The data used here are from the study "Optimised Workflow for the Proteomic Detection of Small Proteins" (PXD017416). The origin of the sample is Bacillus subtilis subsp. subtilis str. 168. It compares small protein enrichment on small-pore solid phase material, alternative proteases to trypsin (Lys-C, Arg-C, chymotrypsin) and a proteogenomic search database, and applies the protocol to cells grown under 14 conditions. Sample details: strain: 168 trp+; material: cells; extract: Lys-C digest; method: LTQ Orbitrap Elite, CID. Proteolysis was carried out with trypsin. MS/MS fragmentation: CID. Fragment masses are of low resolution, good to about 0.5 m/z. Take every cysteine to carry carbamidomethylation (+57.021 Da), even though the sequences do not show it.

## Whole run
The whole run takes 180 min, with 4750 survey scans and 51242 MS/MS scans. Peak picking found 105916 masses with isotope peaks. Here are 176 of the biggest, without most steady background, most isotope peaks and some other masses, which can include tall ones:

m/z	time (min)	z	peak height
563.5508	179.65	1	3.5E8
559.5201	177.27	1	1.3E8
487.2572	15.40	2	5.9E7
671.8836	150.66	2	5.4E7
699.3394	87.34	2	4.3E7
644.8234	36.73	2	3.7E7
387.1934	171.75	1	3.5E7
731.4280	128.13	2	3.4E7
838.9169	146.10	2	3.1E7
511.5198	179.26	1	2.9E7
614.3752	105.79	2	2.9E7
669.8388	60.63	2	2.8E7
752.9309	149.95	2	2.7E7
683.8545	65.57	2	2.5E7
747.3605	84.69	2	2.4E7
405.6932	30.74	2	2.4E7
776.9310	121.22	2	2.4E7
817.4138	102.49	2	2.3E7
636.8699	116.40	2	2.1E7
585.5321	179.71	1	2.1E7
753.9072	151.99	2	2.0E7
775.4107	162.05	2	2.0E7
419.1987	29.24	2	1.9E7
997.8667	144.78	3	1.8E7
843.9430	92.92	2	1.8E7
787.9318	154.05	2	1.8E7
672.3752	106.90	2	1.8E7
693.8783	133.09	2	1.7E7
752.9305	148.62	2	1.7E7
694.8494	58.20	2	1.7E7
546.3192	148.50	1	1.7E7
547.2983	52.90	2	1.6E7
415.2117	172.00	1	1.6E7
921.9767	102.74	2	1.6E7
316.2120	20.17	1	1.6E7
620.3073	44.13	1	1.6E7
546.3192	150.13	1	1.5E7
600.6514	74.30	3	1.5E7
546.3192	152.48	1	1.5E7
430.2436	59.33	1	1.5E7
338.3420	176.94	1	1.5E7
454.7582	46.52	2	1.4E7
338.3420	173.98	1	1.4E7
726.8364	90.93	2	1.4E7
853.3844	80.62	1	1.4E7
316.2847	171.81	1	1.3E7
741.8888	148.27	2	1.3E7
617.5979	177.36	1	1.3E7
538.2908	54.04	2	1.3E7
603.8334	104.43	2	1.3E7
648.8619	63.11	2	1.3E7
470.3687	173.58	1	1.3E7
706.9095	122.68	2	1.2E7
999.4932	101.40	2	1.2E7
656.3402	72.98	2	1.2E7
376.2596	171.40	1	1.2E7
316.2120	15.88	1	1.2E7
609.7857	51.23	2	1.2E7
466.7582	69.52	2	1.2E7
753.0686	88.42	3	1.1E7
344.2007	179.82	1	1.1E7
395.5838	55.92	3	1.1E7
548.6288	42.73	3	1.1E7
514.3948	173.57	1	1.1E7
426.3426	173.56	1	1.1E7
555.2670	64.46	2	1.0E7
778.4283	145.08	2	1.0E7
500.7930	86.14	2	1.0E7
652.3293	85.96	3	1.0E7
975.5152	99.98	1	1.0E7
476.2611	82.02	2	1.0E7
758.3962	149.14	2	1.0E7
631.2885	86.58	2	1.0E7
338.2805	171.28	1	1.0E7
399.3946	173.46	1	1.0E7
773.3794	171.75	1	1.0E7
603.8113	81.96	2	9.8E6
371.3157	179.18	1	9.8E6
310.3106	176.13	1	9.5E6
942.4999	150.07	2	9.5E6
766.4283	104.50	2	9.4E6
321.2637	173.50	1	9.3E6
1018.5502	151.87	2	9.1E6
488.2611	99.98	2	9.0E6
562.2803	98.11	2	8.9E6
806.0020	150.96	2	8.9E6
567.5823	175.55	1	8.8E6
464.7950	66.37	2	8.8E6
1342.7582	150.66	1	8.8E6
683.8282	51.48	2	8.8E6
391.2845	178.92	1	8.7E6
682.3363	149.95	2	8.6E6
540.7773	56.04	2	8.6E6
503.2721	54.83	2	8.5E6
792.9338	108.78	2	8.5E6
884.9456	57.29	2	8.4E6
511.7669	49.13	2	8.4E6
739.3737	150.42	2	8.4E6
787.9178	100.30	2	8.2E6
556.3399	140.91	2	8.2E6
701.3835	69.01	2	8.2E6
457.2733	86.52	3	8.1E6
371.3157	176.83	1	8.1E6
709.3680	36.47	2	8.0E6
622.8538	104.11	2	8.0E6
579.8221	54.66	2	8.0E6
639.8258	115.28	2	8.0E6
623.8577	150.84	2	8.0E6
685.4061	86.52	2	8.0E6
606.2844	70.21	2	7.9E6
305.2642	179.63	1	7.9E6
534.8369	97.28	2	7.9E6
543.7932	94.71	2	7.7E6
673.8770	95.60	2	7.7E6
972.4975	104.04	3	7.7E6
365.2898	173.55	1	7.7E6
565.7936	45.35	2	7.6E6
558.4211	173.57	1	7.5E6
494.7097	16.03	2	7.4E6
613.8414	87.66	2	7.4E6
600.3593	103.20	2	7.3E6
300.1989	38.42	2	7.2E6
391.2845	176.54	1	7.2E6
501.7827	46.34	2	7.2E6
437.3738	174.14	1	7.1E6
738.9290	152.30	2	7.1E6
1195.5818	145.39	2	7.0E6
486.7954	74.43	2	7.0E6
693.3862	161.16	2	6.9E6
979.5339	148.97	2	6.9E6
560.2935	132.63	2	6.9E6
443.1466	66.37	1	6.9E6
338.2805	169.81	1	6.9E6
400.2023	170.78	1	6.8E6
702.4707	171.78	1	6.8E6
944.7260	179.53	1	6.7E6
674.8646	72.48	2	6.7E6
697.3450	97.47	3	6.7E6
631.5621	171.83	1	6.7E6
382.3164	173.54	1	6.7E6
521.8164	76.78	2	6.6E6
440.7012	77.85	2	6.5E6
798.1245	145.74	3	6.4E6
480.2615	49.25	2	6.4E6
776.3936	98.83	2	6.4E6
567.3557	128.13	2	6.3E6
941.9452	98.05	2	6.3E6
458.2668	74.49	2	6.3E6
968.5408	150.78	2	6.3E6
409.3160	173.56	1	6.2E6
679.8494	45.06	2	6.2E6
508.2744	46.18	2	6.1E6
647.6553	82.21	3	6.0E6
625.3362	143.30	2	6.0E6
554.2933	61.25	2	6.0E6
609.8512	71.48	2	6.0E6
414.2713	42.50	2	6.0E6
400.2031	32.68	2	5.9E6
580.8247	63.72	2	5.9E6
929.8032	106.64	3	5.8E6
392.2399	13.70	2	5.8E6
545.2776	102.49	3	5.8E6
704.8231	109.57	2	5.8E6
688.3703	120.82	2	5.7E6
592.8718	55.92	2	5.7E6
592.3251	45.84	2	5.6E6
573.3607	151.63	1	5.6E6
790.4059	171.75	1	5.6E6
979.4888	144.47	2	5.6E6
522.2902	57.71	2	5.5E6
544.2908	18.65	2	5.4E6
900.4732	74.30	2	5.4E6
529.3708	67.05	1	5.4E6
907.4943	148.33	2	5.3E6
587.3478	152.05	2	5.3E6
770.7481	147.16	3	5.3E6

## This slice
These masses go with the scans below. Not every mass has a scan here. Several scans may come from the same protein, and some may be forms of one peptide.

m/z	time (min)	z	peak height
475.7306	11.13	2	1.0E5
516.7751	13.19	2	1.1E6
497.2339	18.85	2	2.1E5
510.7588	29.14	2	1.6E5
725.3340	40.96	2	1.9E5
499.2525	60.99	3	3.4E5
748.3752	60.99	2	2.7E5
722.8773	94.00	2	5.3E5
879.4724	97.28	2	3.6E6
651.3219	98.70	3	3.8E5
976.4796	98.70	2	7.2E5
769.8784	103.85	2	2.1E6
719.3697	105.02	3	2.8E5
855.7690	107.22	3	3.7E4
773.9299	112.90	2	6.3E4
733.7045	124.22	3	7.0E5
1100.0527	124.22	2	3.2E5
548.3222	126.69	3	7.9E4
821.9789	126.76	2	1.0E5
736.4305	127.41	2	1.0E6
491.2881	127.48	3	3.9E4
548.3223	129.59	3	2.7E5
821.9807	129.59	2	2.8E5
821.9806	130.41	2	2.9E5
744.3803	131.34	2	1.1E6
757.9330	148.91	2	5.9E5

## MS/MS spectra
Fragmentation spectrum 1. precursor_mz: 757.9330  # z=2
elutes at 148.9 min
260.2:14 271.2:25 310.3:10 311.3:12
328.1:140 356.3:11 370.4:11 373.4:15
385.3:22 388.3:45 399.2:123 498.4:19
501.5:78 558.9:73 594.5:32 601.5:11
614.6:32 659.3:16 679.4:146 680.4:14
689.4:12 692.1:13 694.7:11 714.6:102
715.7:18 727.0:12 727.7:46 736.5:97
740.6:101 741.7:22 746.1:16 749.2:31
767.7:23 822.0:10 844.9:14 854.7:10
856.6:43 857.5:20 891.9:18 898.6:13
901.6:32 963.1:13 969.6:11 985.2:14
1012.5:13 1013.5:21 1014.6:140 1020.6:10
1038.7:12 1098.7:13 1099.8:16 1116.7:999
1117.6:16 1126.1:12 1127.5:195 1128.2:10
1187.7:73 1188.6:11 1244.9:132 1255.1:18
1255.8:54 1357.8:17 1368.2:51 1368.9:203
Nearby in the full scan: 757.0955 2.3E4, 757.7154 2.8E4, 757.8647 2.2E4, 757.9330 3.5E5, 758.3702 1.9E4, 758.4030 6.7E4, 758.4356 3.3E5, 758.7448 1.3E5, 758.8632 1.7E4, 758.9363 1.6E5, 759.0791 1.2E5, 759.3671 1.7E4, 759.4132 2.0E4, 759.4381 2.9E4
Best hit: (carb)-NLGAPYELLLQIK
Confidence: very likely
Marked peaks: b2 at 271.2 | b3 at 328.1 | y3 at 388.3 | b4 at 399.2 | y4 at 501.5 | y9 2+ at 558.9 | y10 2+ at 594.5 | y5 at 614.6 | y12 2+ at 679.4 | y6 at 727.7 | p-H2O 2+ at 749.2 | y7 at 856.6 | y7 isotope at 857.5 | b8 at 901.6 | b9 at 1014.6 | y9 at 1116.7 | y9 isotope at 1117.6 | b10 at 1127.5 | y10 at 1187.7 | y10 isotope at 1188.6 | y11 at 1244.9 | b11 at 1255.8 | b12 at 1368.9

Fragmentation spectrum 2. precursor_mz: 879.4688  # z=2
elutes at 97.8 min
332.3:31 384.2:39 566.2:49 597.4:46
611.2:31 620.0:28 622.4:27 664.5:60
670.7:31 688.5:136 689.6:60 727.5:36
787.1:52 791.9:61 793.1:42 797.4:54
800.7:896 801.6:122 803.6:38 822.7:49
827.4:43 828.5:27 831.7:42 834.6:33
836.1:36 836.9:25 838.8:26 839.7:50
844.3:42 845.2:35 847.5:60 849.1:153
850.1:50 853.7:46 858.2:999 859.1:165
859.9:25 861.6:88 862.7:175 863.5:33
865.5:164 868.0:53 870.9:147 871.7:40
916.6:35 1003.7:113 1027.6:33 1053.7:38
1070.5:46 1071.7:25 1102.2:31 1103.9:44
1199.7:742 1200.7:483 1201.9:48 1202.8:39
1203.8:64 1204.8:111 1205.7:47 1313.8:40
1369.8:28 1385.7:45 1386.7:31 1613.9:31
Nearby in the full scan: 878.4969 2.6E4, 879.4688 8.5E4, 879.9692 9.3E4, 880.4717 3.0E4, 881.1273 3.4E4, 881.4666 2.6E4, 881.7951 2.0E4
Best hit: (carb)-DTGNKPVSLDSVELIK
Confidence: very likely
Marked peaks: y12 2+ at 664.5 | y6 at 688.5 | y6 isotope at 689.6 | a7 at 727.5 | y15 2+ at 800.7 | y7 at 803.6 | y8 at 916.6 | y9 at 1003.7 | b10 at 1070.5 | b10 isotope at 1071.7 | y11 at 1199.7 | y11 isotope at 1200.7 | b13 at 1385.7 | b13 isotope at 1386.7

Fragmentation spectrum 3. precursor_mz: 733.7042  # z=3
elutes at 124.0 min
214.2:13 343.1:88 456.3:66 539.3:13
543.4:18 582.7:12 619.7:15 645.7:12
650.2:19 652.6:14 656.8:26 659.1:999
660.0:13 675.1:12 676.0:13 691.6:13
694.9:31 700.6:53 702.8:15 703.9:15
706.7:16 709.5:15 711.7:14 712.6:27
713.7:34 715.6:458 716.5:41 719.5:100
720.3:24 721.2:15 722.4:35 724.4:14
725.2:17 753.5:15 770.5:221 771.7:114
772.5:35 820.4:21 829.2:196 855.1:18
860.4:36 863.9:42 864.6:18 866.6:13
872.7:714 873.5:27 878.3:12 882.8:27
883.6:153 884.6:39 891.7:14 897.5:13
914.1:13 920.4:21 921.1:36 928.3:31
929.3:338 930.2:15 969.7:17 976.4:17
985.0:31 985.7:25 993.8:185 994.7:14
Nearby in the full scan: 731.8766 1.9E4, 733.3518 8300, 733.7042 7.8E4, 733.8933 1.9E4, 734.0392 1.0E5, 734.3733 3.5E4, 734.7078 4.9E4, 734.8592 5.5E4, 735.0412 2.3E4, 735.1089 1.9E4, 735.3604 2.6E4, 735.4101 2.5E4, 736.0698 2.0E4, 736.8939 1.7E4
Best hit: (carb)-GIEISNLLPEQRMQERGW
Confidence: very likely
Marked peaks: b3 at 343.1 | b4 at 456.3 | y10 2+ at 659.1 | y17 3+ at 700.6 | y11 2+ at 715.6 | b7 at 770.5 | y12 2+ at 771.7 | y13 2+ at 829.2 | y14 2+ at 872.7 | b8 at 883.6 | b8 isotope at 884.6 | y15 2+ at 929.3 | y16 2+ at 993.8

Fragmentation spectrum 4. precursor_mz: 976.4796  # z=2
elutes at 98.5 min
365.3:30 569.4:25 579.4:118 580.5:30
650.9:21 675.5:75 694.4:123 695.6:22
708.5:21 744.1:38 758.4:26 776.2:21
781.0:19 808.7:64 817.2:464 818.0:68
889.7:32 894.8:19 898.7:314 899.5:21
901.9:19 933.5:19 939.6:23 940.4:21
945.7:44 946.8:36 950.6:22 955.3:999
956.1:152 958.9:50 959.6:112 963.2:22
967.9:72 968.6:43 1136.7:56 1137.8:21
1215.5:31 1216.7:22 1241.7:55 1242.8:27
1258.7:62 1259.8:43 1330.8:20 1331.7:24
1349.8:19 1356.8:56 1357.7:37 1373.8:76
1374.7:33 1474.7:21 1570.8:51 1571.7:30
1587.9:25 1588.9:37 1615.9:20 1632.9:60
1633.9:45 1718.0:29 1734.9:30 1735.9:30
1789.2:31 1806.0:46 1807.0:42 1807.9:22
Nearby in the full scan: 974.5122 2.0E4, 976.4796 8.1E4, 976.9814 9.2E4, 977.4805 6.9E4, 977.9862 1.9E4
Best hit: (carb)-IYPGENVGRGGDDTLFAK
Confidence: very likely
Marked peaks: y3 at 365.3 | y5 at 579.4 | y5 isotope at 580.5 | y13 2+ at 675.5 | y6 at 694.4 | y6 isotope at 695.6 | y16 2+ at 817.2 | y17 2+ at 898.7 | y11 at 1136.7 | y11 isotope at 1137.8 | b12-NH3 at 1241.7 | b12-NH3 isotope at 1242.8 | b12 at 1258.7 | b12 isotope at 1259.8 | y13-H2O at 1331.7 | y13 at 1349.8 | b13-NH3 at 1356.8 | b13-NH3 isotope at 1357.7 | b13 at 1373.8 | b13 isotope at 1374.7 | b14 at 1474.7 | b15-NH3 at 1570.8 | b15-NH3 isotope at 1571.7 | b15 at 1587.9 | y16-NH3 at 1615.9 | y16 at 1632.9 | y16 isotope at 1633.9 | b16-NH3 at 1718.0 | b16 at 1734.9 | b16 isotope at 1735.9 | b17 at 1806.0 | b17 isotope at 1807.0

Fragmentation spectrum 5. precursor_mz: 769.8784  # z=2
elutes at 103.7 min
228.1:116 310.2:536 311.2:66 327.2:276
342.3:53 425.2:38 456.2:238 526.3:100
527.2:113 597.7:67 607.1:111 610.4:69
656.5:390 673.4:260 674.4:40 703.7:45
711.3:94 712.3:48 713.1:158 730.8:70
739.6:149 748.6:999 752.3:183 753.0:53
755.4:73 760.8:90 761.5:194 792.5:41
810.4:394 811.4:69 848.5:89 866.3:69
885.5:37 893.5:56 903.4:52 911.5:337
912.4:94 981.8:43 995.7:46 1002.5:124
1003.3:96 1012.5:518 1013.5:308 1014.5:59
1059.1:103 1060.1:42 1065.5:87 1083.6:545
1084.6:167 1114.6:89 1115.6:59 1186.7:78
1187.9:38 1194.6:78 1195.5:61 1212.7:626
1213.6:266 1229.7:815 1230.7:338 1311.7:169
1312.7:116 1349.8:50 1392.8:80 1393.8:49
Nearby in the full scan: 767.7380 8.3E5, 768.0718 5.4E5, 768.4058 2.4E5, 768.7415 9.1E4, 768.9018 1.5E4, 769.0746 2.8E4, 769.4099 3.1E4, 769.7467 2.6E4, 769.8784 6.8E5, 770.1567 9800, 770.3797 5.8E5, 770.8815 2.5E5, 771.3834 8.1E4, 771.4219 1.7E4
Best hit: (carb)-AIVEATTHFTDYK
Confidence: very likely
Marked peaks: b2 at 228.1 | y2 at 310.2 | b3 at 327.2 | y3 at 425.2 | b4 at 456.2 | y4 at 526.3 | b5 at 527.2 | y10 2+ at 607.1 | b6-H2O at 610.4 | y11 2+ at 656.5 | y5 at 673.4 | y5 isotope at 674.4 | b7-H2O at 711.3 | b7-H2O isotope at 712.3 | y12 2+ at 713.1 | p-H2O 2+ at 760.8 | y6-H2O at 792.5 | y6 at 810.4 | y6 isotope at 811.4 | b8-H2O at 848.5 | b8 at 866.3 | y7-H2O at 893.5 | y7 at 911.5 | y7 isotope at 912.4 | y8 at 1012.5 | y9-H2O at 1065.5 | y9 at 1083.6 | y9 isotope at 1084.6 | b10 at 1114.6 | b10 isotope at 1115.6 | y10-H2O at 1194.6 | y10 at 1212.7 | y10 isotope at 1213.6 | b11 at 1229.7 | b11 isotope at 1230.7 | y11 at 1311.7 | y11 isotope at 1312.7 | b12 at 1392.8 | b12 isotope at 1393.8

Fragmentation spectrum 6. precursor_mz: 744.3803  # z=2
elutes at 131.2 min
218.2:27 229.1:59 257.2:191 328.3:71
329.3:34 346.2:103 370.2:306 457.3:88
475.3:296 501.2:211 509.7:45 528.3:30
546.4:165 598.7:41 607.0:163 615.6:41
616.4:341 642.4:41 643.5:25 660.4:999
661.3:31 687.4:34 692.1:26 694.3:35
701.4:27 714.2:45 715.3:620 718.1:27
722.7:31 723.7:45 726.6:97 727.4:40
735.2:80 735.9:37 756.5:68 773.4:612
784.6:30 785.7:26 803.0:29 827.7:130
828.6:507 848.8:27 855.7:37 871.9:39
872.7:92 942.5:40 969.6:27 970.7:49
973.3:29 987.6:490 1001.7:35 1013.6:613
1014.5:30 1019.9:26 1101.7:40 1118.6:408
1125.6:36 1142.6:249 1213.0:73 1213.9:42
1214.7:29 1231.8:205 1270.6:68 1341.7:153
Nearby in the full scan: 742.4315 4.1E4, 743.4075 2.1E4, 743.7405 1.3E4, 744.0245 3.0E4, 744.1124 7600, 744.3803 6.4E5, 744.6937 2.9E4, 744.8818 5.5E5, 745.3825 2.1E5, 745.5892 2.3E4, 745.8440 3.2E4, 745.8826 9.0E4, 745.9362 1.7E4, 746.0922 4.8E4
Best hit: (carb)-GGVIMDVINAEQAK
Confidence: very likely
Marked peaks: y2 at 218.2 | a3 at 229.1 | b3 at 257.2 | y3-H2O at 328.3 | y3 at 346.2 | b4 at 370.2 | y4-H2O at 457.3 | y4 at 475.3 | b5 at 501.2 | y5-H2O at 528.3 | y5 at 546.4 | b6 or y11 2+ at 616.4 | y6-H2O at 642.4 | y6 at 660.4 | y6 isotope at 661.3 | a7 at 687.4 | b7 at 715.3 | p-H2O 2+ at 735.2 | y7-NH3 at 756.5 | y7 at 773.4 | b8 at 828.6 | y8 at 872.7 | b9 at 942.5 | y9-H2O at 969.6 | y9 at 987.6 | b10 at 1013.6 | b10 isotope at 1014.5 | y10 at 1118.6 | b11-NH3 at 1125.6 | b11 at 1142.6 | y11 at 1231.8 | b12 at 1270.6 | b13 at 1341.7

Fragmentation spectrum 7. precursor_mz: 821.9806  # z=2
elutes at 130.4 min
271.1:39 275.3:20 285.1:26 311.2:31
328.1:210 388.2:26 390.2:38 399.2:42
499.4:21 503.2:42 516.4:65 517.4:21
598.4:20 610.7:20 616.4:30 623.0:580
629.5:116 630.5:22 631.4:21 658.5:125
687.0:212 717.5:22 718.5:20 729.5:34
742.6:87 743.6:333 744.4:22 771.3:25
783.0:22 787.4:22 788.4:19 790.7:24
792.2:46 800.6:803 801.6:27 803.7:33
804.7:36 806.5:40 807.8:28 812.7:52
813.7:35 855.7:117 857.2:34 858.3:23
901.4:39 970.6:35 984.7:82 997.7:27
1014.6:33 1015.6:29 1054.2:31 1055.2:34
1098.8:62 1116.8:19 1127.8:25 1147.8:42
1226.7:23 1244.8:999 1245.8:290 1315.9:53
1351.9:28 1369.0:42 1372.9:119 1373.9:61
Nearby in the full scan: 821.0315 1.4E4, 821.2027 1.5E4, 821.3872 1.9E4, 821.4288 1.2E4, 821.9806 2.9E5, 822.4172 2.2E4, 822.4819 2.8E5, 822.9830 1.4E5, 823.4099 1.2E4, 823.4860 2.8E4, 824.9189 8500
Compared with scan 1, this peptide measures about 128.10 Da heavier. The peaks in common include scan 1's b2, b3, b4, b8, b9 and b10. Moved by the same mass: that scan's y3 to 516.4 (y4 here), y4 to 629.5 (y5 here), y5 to 742.6 (y6 here), y6 to 855.7 (y7 here), y7 to 984.7 (y8 here).
Best hit: (carb)-NLGAPYELLLQIKK
Confidence: very likely
Marked peaks: b2 at 271.1 | y2 at 275.3 | b3-NH3 at 311.2 | b3 at 328.1 | y3 at 388.2 | b4 at 399.2 | y4-NH3 at 499.4 | y4 at 516.4 | y4 isotope at 517.4 | y10 2+ at 623.0 | y5 at 629.5 | y5 isotope at 630.5 | y11 2+ at 658.5 | y12 2+ at 687.0 | y6 at 742.6 | y13 2+ at 743.6 | b7-NH3 at 771.3 | b7 at 788.4 | y7 at 855.7 | b8 at 901.4 | y8 at 984.7 | b9 at 1014.6 | b10 at 1127.8 | y9 at 1147.8 | y10-H2O at 1226.7 | y10 at 1244.8 | y10 isotope at 1245.8 | y11 at 1315.9 | y12 at 1372.9 | y12 isotope at 1373.9

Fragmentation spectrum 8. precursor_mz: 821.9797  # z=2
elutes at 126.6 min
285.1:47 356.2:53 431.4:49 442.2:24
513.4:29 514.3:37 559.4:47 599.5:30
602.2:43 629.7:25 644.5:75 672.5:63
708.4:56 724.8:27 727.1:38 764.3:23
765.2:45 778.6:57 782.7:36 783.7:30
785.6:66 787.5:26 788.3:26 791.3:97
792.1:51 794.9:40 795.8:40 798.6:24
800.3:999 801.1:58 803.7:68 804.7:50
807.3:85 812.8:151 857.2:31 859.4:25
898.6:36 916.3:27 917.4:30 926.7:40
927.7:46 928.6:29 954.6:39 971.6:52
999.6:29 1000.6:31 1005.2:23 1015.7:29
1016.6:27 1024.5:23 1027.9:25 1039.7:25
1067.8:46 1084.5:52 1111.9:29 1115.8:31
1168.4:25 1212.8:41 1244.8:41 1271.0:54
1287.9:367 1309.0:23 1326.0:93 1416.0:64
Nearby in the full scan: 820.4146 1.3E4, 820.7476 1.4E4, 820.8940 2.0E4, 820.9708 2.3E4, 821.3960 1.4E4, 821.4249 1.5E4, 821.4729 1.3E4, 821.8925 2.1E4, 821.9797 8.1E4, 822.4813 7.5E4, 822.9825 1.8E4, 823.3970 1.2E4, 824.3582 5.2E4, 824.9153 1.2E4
Best hit: NLGAPYELLLQIK(carb)K
Confidence: likely
Close rivals: NLGAPYELLLQIKK(carb) (long shot)
Too few site-determining ions to place the modification firmly.
Marked peaks under the best match: b4 at 356.2 | y3 at 431.4 | y4 at 559.4 | b6-NH3 at 599.5 | y10 2+ at 644.5 | y5 at 672.5 | y13 2+ at 765.2 | y6 at 785.6 | p-H2O 2+ at 812.8 | b9-NH3 at 954.6 | b9 at 971.6 | y8 at 1027.9 | b11 at 1212.8 | y10 at 1287.9 | b12 at 1326.0 | y12 at 1416.0

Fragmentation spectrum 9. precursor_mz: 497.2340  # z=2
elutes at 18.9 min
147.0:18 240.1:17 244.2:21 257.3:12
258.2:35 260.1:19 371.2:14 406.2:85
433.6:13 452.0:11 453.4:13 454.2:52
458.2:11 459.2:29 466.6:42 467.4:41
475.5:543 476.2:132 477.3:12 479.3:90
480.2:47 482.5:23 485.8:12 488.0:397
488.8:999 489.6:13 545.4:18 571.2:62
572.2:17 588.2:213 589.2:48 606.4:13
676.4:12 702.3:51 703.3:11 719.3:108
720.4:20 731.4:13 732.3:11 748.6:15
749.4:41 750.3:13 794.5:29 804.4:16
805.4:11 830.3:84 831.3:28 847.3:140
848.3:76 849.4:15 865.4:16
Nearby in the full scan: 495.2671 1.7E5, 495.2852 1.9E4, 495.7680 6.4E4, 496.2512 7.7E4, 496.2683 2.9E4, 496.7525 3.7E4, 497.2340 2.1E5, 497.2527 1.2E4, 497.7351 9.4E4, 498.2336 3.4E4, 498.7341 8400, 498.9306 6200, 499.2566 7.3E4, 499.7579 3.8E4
Best hit: (carb)-RGMAEMQK
Confidence: very likely
Marked peaks: y2-NH3 at 258.2 | y3 at 406.2 | b4 at 459.2 | p-H2O 2+ at 488.0 | b5-NH3 at 571.2 | b5-NH3 isotope at 572.2 | b5 at 588.2 | b6-NH3 at 702.3 | b6-NH3 isotope at 703.3 | b6 at 719.3 | b7-NH3 at 830.3 | b7-NH3 isotope at 831.3 | b7 at 847.3 | b7 isotope at 848.3

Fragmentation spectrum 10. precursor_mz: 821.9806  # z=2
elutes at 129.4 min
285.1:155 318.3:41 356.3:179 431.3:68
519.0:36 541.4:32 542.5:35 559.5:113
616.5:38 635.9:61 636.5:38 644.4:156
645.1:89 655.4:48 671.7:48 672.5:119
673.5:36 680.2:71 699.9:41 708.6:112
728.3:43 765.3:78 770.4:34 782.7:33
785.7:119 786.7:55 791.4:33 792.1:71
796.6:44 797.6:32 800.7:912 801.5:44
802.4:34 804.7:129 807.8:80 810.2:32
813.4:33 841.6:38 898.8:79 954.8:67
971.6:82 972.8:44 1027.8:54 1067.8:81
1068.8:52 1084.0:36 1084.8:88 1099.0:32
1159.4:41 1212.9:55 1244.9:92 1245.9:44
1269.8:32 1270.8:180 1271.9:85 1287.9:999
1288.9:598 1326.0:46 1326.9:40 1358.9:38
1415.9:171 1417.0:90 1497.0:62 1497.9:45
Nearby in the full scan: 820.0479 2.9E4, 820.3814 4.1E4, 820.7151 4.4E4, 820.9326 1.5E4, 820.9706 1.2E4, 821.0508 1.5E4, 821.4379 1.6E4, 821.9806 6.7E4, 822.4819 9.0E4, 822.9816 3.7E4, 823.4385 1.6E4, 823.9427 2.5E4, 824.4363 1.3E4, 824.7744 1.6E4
Best hit: NLGAPYELLLQIK(carb)K
Confidence: very likely
Marked peaks: b3 at 285.1 | y2 at 318.3 | b4 at 356.3 | y3 at 431.3 | y4-H2O at 541.4 | y4-NH3 at 542.5 | y4 at 559.5 | b6 at 616.5 | y10 2+ at 644.4 | y5 at 672.5 | y5 isotope at 673.5 | y11 2+ at 680.2 | y12 2+ at 708.6 | y6 at 785.7 | y6 isotope at 786.7 | b8-NH3 at 841.6 | y7 at 898.8 | b9 at 971.6 | b9 isotope at 972.8 | y8 at 1027.8 | b10-NH3 at 1067.8 | b10-NH3 isotope at 1068.8 | b10 at 1084.8 | b11 at 1212.9 | y10-H2O at 1269.8 | y10-NH3 at 1270.8 | y10-NH3 isotope at 1271.9 | y10 at 1287.9 | y10 isotope at 1288.9 | b12 at 1326.0 | b12 isotope at 1326.9 | y11 at 1358.9 | y12 at 1415.9 | y12 isotope at 1417.0 | b13 at 1497.0 | b13 isotope at 1497.9

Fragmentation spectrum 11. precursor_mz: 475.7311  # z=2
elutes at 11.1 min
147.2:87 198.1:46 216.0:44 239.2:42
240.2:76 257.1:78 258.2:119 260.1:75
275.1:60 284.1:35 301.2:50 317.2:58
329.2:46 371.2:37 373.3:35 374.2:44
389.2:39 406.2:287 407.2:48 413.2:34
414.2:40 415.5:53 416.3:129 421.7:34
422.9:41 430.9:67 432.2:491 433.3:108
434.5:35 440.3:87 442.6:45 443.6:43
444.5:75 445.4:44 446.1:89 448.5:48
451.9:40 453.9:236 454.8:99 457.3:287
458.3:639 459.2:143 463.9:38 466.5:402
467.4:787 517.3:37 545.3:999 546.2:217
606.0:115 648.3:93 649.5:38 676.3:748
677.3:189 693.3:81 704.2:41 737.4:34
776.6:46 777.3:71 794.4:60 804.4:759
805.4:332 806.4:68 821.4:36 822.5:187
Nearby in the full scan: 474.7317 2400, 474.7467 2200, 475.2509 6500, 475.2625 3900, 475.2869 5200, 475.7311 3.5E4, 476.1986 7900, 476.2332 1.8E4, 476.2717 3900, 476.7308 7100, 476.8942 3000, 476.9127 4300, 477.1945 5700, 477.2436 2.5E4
Relative to scan 9, this peptide measures about 43.01 Da lighter. Recurring here: scan 9's y3. Shifted by that mass: that scan's b4 to 416.3, b5 to 545.3, b6 to 676.3, b7 to 804.4.
Best hit: RGMAEMQK
Confidence: near certain
Marked peaks: y1 at 147.2 | y2-NH3 at 258.2 | y2 at 275.1 | a3 at 317.2 | y3 at 406.2 | y3 isotope at 407.2 | b4 at 416.3 | p-H2O 2+ at 466.5 | b5 at 545.3 | b5 isotope at 546.2 | a6 at 648.3 | b6 at 676.3 | b6 isotope at 677.3 | y6 at 737.4 | y7 at 794.4 | b7 at 804.4 | b7 isotope at 805.4

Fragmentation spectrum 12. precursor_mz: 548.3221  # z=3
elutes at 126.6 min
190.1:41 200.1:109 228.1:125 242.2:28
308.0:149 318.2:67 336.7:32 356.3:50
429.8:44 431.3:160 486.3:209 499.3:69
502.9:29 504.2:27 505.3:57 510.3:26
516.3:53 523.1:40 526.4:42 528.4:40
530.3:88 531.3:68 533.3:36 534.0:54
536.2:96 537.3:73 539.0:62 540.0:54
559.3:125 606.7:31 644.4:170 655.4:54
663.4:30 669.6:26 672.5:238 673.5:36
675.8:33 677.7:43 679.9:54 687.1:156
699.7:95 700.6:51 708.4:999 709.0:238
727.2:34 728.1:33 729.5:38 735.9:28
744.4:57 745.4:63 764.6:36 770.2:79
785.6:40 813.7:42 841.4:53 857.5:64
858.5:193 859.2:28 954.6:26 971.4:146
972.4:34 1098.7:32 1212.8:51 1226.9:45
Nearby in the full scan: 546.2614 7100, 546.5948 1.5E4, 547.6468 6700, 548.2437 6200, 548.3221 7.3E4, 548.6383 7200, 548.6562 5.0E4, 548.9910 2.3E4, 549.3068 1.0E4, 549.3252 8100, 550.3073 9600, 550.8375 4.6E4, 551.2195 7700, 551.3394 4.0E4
Same neutral mass as scan 10, in a different charge state, but 3 min earlier. Recurring here: that scan's y2, y3, y4, y5, y6, y10 2+, y11 2+ and y12 2+.
Best hit: NLGAPYELLLQIK(carb)K
Confidence: very likely
Marked peaks: a2 at 200.1 | b2 at 228.1 | y2 at 318.2 | b4 at 356.3 | y3 at 431.3 | b9 2+ at 486.3 | y4 at 559.3 | y10 2+ at 644.4 | y5-NH3 at 655.4 | b12 2+ at 663.4 | y5 at 672.5 | y5 isotope at 673.5 | y11 2+ at 679.9 | y12-H2O 2+ at 699.7 | y12 2+ at 708.4 | b7 at 745.4 | y6 at 785.6 | b8-NH3 at 841.4 | b8 at 858.5 | b9 at 971.4 | b9 isotope at 972.4 | b11 at 1212.8

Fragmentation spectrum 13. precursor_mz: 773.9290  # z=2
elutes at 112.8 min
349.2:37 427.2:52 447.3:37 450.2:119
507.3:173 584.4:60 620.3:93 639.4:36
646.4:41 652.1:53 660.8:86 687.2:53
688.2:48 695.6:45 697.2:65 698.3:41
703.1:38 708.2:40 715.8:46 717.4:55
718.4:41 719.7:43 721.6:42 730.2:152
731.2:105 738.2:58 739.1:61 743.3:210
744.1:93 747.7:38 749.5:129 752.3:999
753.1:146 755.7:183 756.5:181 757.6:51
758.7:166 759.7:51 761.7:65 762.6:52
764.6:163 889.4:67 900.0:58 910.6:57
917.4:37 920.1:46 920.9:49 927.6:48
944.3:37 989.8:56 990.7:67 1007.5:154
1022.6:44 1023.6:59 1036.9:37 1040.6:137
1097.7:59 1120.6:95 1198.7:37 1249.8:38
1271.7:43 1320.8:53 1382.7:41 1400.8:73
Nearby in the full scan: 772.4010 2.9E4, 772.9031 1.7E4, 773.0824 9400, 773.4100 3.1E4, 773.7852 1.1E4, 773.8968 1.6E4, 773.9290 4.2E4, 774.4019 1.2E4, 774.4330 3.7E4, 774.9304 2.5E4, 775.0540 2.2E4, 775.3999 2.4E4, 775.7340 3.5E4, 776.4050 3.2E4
Best hit: LIAELSK(carb)ELGTAMK
Confidence: very likely
Marked peaks: y3 at 349.2 | b4 at 427.2 | y4 at 450.2 | y5 at 507.3 | y6 at 620.3 | y12 2+ at 660.8 | y13 2+ at 717.4 | y7 at 749.5 | b8-NH3 at 910.6 | b8 at 927.6 | y9 at 1007.5 | b9-H2O at 1022.6 | b9-NH3 at 1023.6 | b9 at 1040.6 | b10 at 1097.7 | y10 at 1120.6 | b11 at 1198.7 | y11 at 1249.8 | y12 at 1320.8 | b13-H2O at 1382.7 | b13 at 1400.8

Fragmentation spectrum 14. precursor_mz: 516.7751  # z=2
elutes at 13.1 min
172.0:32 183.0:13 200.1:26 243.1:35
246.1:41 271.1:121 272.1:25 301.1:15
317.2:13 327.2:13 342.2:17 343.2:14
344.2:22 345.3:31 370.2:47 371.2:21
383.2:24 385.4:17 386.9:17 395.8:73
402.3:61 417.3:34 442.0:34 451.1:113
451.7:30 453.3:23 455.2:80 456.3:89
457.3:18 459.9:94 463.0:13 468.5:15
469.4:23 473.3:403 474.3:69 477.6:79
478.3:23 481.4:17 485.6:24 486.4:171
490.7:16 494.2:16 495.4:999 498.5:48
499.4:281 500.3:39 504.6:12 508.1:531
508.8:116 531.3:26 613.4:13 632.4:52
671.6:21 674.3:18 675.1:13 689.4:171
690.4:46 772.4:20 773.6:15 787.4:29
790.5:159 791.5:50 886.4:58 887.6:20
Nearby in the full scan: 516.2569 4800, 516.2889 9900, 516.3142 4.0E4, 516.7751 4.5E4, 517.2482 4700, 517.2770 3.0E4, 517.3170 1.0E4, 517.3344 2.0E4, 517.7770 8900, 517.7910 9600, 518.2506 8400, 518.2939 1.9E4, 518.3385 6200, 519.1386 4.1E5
Best hit: (carb)-AQTGTERVK
Confidence: very likely
Marked peaks: b2 at 243.1 | y2 at 246.1 | b3 at 344.2 | y6 2+ at 345.3 | b4-H2O at 383.2 | y7 2+ at 395.8 | y3 at 402.3 | y8 2+ at 459.9 | p-H2O 2+ at 508.1 | y4 at 531.3 | y5 at 632.4 | y6 at 689.4 | y6 isotope at 690.4 | y7-H2O at 772.4 | b7 at 787.4 | y7 at 790.5 | y7 isotope at 791.5 | b8 at 886.4 | b8 isotope at 887.6

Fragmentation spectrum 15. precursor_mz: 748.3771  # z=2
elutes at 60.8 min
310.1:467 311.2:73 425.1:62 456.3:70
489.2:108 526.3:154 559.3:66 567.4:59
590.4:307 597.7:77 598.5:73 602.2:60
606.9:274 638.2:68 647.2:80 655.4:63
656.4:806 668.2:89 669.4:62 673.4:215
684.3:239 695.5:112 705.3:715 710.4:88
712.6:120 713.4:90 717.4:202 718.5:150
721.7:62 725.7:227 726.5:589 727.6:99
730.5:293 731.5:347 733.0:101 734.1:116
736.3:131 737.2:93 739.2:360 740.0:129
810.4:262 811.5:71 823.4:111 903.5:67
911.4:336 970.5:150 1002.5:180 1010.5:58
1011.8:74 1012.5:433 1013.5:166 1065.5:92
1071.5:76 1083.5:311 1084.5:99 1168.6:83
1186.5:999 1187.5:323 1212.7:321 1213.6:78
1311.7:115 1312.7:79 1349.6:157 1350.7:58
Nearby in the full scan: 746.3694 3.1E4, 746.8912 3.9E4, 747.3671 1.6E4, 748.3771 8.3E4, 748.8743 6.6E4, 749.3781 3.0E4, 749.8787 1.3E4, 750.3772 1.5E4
Compared with scan 5, this peptide measures about 43.00 Da lighter. Shared peaks include scan 5's y6, y7, y8, y9, y10, y10 2+, y11 and y11 2+. Moved by the same mass: scan 5's b8 to 823.4, b10 to 1071.5, b11 to 1186.5, b12 to 1349.6.
Best hit: AIVEATTHFTDYK
Confidence: near certain
Marked peaks: y2 at 310.1 | y3 at 425.1 | y4 at 526.3 | b6-H2O at 567.4 | y10 2+ at 606.9 | y5-H2O at 655.4 | y11 2+ at 656.4 | y5 at 673.4 | p-H2O 2+ at 739.2 | y6 at 810.4 | y6 isotope at 811.5 | b8 at 823.4 | y7 at 911.4 | b9 at 970.5 | y8 at 1012.5 | y8 isotope at 1013.5 | y9-H2O at 1065.5 | b10 at 1071.5 | y9 at 1083.5 | y9 isotope at 1084.5 | b11-H2O at 1168.6 | b11 at 1186.5 | b11 isotope at 1187.5 | y10 at 1212.7 | y10 isotope at 1213.6 | y11 at 1311.7 | y11 isotope at 1312.7 | b12 at 1349.6 | b12 isotope at 1350.7

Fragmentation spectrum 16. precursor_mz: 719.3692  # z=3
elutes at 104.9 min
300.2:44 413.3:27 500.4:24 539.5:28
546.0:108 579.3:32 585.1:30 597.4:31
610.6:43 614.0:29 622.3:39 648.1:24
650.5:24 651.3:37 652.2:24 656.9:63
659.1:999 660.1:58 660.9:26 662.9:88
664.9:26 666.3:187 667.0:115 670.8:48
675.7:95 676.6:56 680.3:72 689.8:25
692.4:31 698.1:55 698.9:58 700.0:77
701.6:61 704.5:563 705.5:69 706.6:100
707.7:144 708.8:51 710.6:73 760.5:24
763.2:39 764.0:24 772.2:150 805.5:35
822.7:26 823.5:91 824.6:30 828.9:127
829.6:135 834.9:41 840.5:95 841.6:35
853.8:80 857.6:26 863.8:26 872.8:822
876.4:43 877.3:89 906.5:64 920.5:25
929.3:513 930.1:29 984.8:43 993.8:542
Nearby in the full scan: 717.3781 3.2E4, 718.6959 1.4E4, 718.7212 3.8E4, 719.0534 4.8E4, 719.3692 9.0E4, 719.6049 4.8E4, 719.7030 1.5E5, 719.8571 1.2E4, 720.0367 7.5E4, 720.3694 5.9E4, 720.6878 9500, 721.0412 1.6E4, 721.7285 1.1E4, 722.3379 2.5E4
Against scan 3, this peptide measures about 43.01 Da lighter. Recurring here: that scan's y10 2+, y12 2+, y13 2+, y14 2+, y15 2+ and y16 2+. Moved by the same mass: that scan's b3 to 300.2, b4 to 413.3, b8 to 840.5.
Best hit: GIEISNLLPEQRMQERGW
Confidence: near certain
Marked peaks: b3 at 300.2 | b4 at 413.3 | b5 at 500.4 | y8 2+ at 546.0 | y10 2+ at 659.1 | y16 3+ at 662.9 | b12-H2O 2+ at 667.0 | y12 2+ at 772.2 | b14 2+ at 805.5 | b8-NH3 at 823.5 | b8-NH3 isotope at 824.6 | y13 2+ at 828.9 | b8 at 840.5 | b8 isotope at 841.6 | y14 2+ at 872.8 | y15 2+ at 929.3 | y16 2+ at 993.8

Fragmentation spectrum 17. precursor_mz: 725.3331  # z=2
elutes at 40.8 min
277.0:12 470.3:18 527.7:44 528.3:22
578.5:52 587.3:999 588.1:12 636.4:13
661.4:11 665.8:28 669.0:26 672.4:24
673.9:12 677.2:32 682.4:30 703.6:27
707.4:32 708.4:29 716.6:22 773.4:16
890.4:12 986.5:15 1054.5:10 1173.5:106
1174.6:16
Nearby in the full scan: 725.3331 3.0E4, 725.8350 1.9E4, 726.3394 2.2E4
Best hit: IYPGENVGRGGDDT
Confidence: near certain
Marked peaks: y12-H2O 2+ at 578.5 | y12 2+ at 587.3 | b13 2+ at 665.8 | y13 2+ at 669.0 | y7 at 677.2 | p-H2O 2+ at 716.6 | b7 at 773.4 | b9 at 986.5 | y12 at 1173.5 | y12 isotope at 1174.6

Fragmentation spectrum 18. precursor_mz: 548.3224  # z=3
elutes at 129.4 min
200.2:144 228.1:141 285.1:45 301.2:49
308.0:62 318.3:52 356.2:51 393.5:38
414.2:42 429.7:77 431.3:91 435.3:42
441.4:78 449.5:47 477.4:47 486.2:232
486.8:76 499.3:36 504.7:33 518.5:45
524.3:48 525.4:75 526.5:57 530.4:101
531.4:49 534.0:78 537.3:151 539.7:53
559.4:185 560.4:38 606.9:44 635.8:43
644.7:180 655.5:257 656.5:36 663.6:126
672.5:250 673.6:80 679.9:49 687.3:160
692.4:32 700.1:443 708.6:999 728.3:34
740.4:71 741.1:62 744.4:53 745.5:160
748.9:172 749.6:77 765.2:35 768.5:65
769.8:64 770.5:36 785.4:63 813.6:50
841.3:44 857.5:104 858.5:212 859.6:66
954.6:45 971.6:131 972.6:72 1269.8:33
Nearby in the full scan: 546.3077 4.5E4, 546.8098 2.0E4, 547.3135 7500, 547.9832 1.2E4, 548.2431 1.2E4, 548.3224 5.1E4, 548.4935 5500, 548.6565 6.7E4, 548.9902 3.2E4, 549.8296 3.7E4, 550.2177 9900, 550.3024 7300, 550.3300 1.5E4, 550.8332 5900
The same precursor as scan 12, but 3 min later. Shared peaks include scan 12's b12 2+, y2, y3, y4, y5, y10 2+, y11 2+ and y12 2+.
Best hit: NLGAPYELLLQIK(carb)K
Confidence: very likely
Marked peaks: a2 at 200.2 | b2 at 228.1 | b3 at 285.1 | y2-NH3 at 301.2 | y2 at 318.3 | b4 at 356.2 | y3 at 431.3 | b5-H2O at 435.3 | b9 2+ at 486.2 | y4 at 559.4 | y4 isotope at 560.4 | b11 2+ at 606.9 | y10 2+ at 644.7 | y5-NH3 at 655.5 | y5-NH3 isotope at 656.5 | b12 2+ at 663.6 | y5 at 672.5 | y5 isotope at 673.6 | y11 2+ at 679.9 | y12 2+ at 708.6 | b7 at 745.5 | b13 2+ at 748.9 | y13 2+ at 765.2 | y6-NH3 at 768.5 | b8 at 858.5 | b8 isotope at 859.6 | b9 at 971.6 | b9 isotope at 972.6

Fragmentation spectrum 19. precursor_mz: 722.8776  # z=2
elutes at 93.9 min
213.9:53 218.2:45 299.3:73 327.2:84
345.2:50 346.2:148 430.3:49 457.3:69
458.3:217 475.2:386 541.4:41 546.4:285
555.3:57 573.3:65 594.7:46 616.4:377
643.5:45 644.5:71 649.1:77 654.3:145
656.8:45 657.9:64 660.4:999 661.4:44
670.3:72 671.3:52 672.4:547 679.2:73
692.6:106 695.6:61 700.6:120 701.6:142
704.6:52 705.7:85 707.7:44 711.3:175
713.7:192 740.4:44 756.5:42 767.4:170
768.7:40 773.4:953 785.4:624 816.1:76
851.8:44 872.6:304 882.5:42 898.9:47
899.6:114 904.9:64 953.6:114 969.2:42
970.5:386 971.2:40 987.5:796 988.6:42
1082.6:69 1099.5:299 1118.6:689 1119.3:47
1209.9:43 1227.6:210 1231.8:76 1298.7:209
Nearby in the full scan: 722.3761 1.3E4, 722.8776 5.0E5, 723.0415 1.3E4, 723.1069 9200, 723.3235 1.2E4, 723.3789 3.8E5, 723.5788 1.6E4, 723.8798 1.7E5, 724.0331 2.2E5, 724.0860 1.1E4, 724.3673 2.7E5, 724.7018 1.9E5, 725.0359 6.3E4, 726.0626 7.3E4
Against scan 6, this peptide measures about 43.01 Da lighter. Shared peaks include scan 6's y4, y5, y6, y7, y8, y9, y10 and y11. Moved by the same mass: scan 6's b4 to 327.2, b5 to 458.3, b7 to 672.4, b8 to 785.4, b9 to 899.6.
Best hit: GGVIMDVINAEQAK
Confidence: near certain
Marked peaks: y2 at 218.2 | a4 at 299.3 | b4 at 327.2 | y3 at 346.2 | a5 at 430.3 | y4-H2O at 457.3 | b5 at 458.3 | y4 at 475.2 | y5 at 546.4 | b6-H2O at 555.3 | b6 at 573.3 | y11 2+ at 616.4 | a7 at 644.5 | b7-H2O at 654.3 | y6 at 660.4 | y6 isotope at 661.4 | b7 at 672.4 | p-H2O 2+ at 713.7 | y7-NH3 at 756.5 | b8-H2O at 767.4 | y7 at 773.4 | b8 at 785.4 | y8 at 872.6 | b9-NH3 at 882.5 | b9 at 899.6 | b10-NH3 at 953.6 | b10 at 970.5 | y9 at 987.5 | y9 isotope at 988.6 | b11-NH3 at 1082.6 | b11 at 1099.5 | y10 at 1118.6 | b12 at 1227.6 | y11 at 1231.8 | b13 at 1298.7

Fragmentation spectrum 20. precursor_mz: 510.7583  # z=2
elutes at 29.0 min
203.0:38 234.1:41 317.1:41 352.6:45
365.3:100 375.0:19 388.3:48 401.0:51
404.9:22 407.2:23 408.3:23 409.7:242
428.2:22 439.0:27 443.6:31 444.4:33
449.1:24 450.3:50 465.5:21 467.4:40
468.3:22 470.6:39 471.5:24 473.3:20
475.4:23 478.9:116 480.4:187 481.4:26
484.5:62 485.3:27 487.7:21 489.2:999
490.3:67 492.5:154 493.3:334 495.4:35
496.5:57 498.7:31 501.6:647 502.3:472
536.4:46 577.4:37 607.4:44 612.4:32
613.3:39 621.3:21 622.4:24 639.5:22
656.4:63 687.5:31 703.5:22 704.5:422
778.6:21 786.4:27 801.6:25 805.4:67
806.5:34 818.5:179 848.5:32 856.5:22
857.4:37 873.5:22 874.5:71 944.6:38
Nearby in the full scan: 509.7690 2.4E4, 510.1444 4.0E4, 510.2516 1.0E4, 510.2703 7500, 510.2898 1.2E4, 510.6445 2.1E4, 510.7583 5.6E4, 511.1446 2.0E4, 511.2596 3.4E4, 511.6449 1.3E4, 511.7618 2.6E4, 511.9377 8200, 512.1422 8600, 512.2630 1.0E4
Best hit: SDNPAK(carb)FAK
Confidence: very likely
Marked peaks: b3 at 317.1 | y3 at 365.3 | y7 2+ at 409.7 | p-H2O 2+ at 501.6 | y4 at 536.4 | y5 at 607.4 | b6 at 656.4 | y6-NH3 at 687.5 | y6 at 704.5 | b7-NH3 at 786.4 | y7 at 818.5 | b8-H2O at 856.5 | b8-NH3 at 857.4 | b8 at 874.5

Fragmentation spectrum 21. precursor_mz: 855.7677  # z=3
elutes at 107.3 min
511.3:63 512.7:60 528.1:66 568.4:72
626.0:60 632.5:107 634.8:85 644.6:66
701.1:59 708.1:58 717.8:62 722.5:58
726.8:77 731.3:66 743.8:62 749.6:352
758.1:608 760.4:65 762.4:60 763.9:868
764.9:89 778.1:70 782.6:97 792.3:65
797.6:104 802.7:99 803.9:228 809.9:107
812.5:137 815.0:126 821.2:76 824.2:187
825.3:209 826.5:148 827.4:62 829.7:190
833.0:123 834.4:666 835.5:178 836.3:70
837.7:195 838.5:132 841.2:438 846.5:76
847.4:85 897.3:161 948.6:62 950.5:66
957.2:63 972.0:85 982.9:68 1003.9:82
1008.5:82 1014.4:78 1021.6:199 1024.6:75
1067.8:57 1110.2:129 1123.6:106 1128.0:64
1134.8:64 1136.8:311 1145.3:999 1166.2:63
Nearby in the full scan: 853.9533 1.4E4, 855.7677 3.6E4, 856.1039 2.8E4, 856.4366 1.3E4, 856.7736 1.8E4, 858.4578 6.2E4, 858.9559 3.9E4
Best hit: IYPGENVGRGGDDTLFAK(carb)IDGTVK
Confidence: long shot
Marked peaks: y6 at 632.5 | y22 3+ or b15-H2O 2+ at 763.9 | b8-H2O or y23-H2O 3+ at 812.5 | b16-H2O 2+ at 837.7 | b16 2+ at 846.5 | y17 2+ at 897.3 | y19 2+ at 1003.9 | y9 at 1021.6 | b21 2+ at 1110.2 | y10 at 1134.8 | y22 2+ at 1145.3

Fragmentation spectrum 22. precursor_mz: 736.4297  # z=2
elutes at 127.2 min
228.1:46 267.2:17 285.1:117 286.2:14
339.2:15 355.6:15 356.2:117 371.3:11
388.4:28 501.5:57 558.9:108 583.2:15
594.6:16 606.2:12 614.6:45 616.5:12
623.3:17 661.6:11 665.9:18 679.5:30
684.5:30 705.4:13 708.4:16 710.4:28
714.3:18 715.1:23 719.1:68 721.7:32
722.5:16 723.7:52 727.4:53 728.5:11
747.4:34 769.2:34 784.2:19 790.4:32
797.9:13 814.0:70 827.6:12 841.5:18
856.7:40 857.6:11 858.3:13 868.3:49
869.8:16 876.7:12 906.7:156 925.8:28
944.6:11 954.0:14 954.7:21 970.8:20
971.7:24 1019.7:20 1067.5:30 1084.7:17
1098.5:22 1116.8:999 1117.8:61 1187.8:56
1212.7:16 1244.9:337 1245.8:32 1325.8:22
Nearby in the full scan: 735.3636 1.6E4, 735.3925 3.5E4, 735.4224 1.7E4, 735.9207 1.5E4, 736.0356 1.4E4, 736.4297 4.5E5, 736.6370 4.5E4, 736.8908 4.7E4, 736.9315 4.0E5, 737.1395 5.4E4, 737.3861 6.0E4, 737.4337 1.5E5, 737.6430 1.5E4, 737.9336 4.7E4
Relative to scan 1, the neutral mass is about 43.01 Da lighter. Shared peaks include scan 1's y4, y5, y7, y9, y9 2+, y10, y11 and y12 2+. Moved by the same mass: scan 1's b2 to 228.1, b3 to 285.1, b4 to 356.2, b9 to 971.7, b12 to 1325.8.
Best hit: NLGAPYELLLQIK
Confidence: near certain
Marked peaks: b2 at 228.1 | b3 at 285.1 | b4 at 356.2 | y3 at 388.4 | y4 at 501.5 | y9 2+ at 558.9 | y5 at 614.6 | y12 2+ at 679.5 | y7 at 856.7 | y7 isotope at 857.6 | b9-NH3 at 954.7 | b9 at 971.7 | y8 at 1019.7 | y9 at 1116.8 | y9 isotope at 1117.8 | y10 at 1187.8 | y11 at 1244.9 | y11 isotope at 1245.8 | b12 at 1325.8

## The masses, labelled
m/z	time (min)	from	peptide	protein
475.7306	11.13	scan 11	RGMAEMQK	pdxS
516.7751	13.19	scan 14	(carb)-AQTGTERVK	pdxS
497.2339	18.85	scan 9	(carb)-RGMAEMQK	pdxS
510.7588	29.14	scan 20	SDNPAK(carb)FAK	pdxS
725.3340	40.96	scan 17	IYPGENVGRGGDDT	rpmA
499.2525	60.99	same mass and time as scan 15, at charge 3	AIVEATTHFTDYK	pdxS
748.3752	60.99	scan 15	AIVEATTHFTDYK	pdxS
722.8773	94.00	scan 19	GGVIMDVINAEQAK	pdxS
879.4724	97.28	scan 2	(carb)-DTGNKPVSLDSVELIK	ctc
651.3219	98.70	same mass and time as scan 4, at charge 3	(carb)-IYPGENVGRGGDDTLFAK	rpmA
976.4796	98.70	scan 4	(carb)-IYPGENVGRGGDDTLFAK	rpmA
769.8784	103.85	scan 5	(carb)-AIVEATTHFTDYK	pdxS
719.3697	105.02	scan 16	GIEISNLLPEQRMQERGW	pdxS
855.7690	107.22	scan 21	IYPGENVGRGGDDTLFAK(carb)IDGTVK (only a guess)	rpmA, if the peptide is right
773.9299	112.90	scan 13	LIAELSK(carb)ELGTAMK	pdxS
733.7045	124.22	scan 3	(carb)-GIEISNLLPEQRMQERGW	pdxS
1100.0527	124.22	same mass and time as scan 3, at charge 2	(carb)-GIEISNLLPEQRMQERGW	pdxS
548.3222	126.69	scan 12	NLGAPYELLLQIK(carb)K	pdxS
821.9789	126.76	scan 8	NLGAPYELLLQIK(carb)K (site uncertain)	pdxS
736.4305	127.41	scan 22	NLGAPYELLLQIK	pdxS
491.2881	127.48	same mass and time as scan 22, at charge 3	NLGAPYELLLQIK	pdxS
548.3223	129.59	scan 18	NLGAPYELLLQIK(carb)K	pdxS
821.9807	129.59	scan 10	NLGAPYELLLQIK(carb)K	pdxS
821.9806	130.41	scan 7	(carb)-NLGAPYELLLQIKK	pdxS
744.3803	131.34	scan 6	(carb)-GGVIMDVINAEQAK	pdxS
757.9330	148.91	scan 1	(carb)-NLGAPYELLLQIK	pdxS

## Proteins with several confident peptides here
- Scans 1, 3, 5, 6, 7, 8, 9, 10, 11, 12, 13, 14, 15, 16, 18, 19, 20 and 22: 9 peptides of Pyridoxal 5'-phosphate synthase subunit PdxS (pdxS, P37527). These scans cover residues 2-32, 188-201 and 241-294 of its 294 residues.
- Scans 4 and 17: 2 peptides of Large ribosomal subunit protein bL27 (rpmA, P05657). These scans cover residues 53-70 of its 94 residues. Scan 21 may belong here too.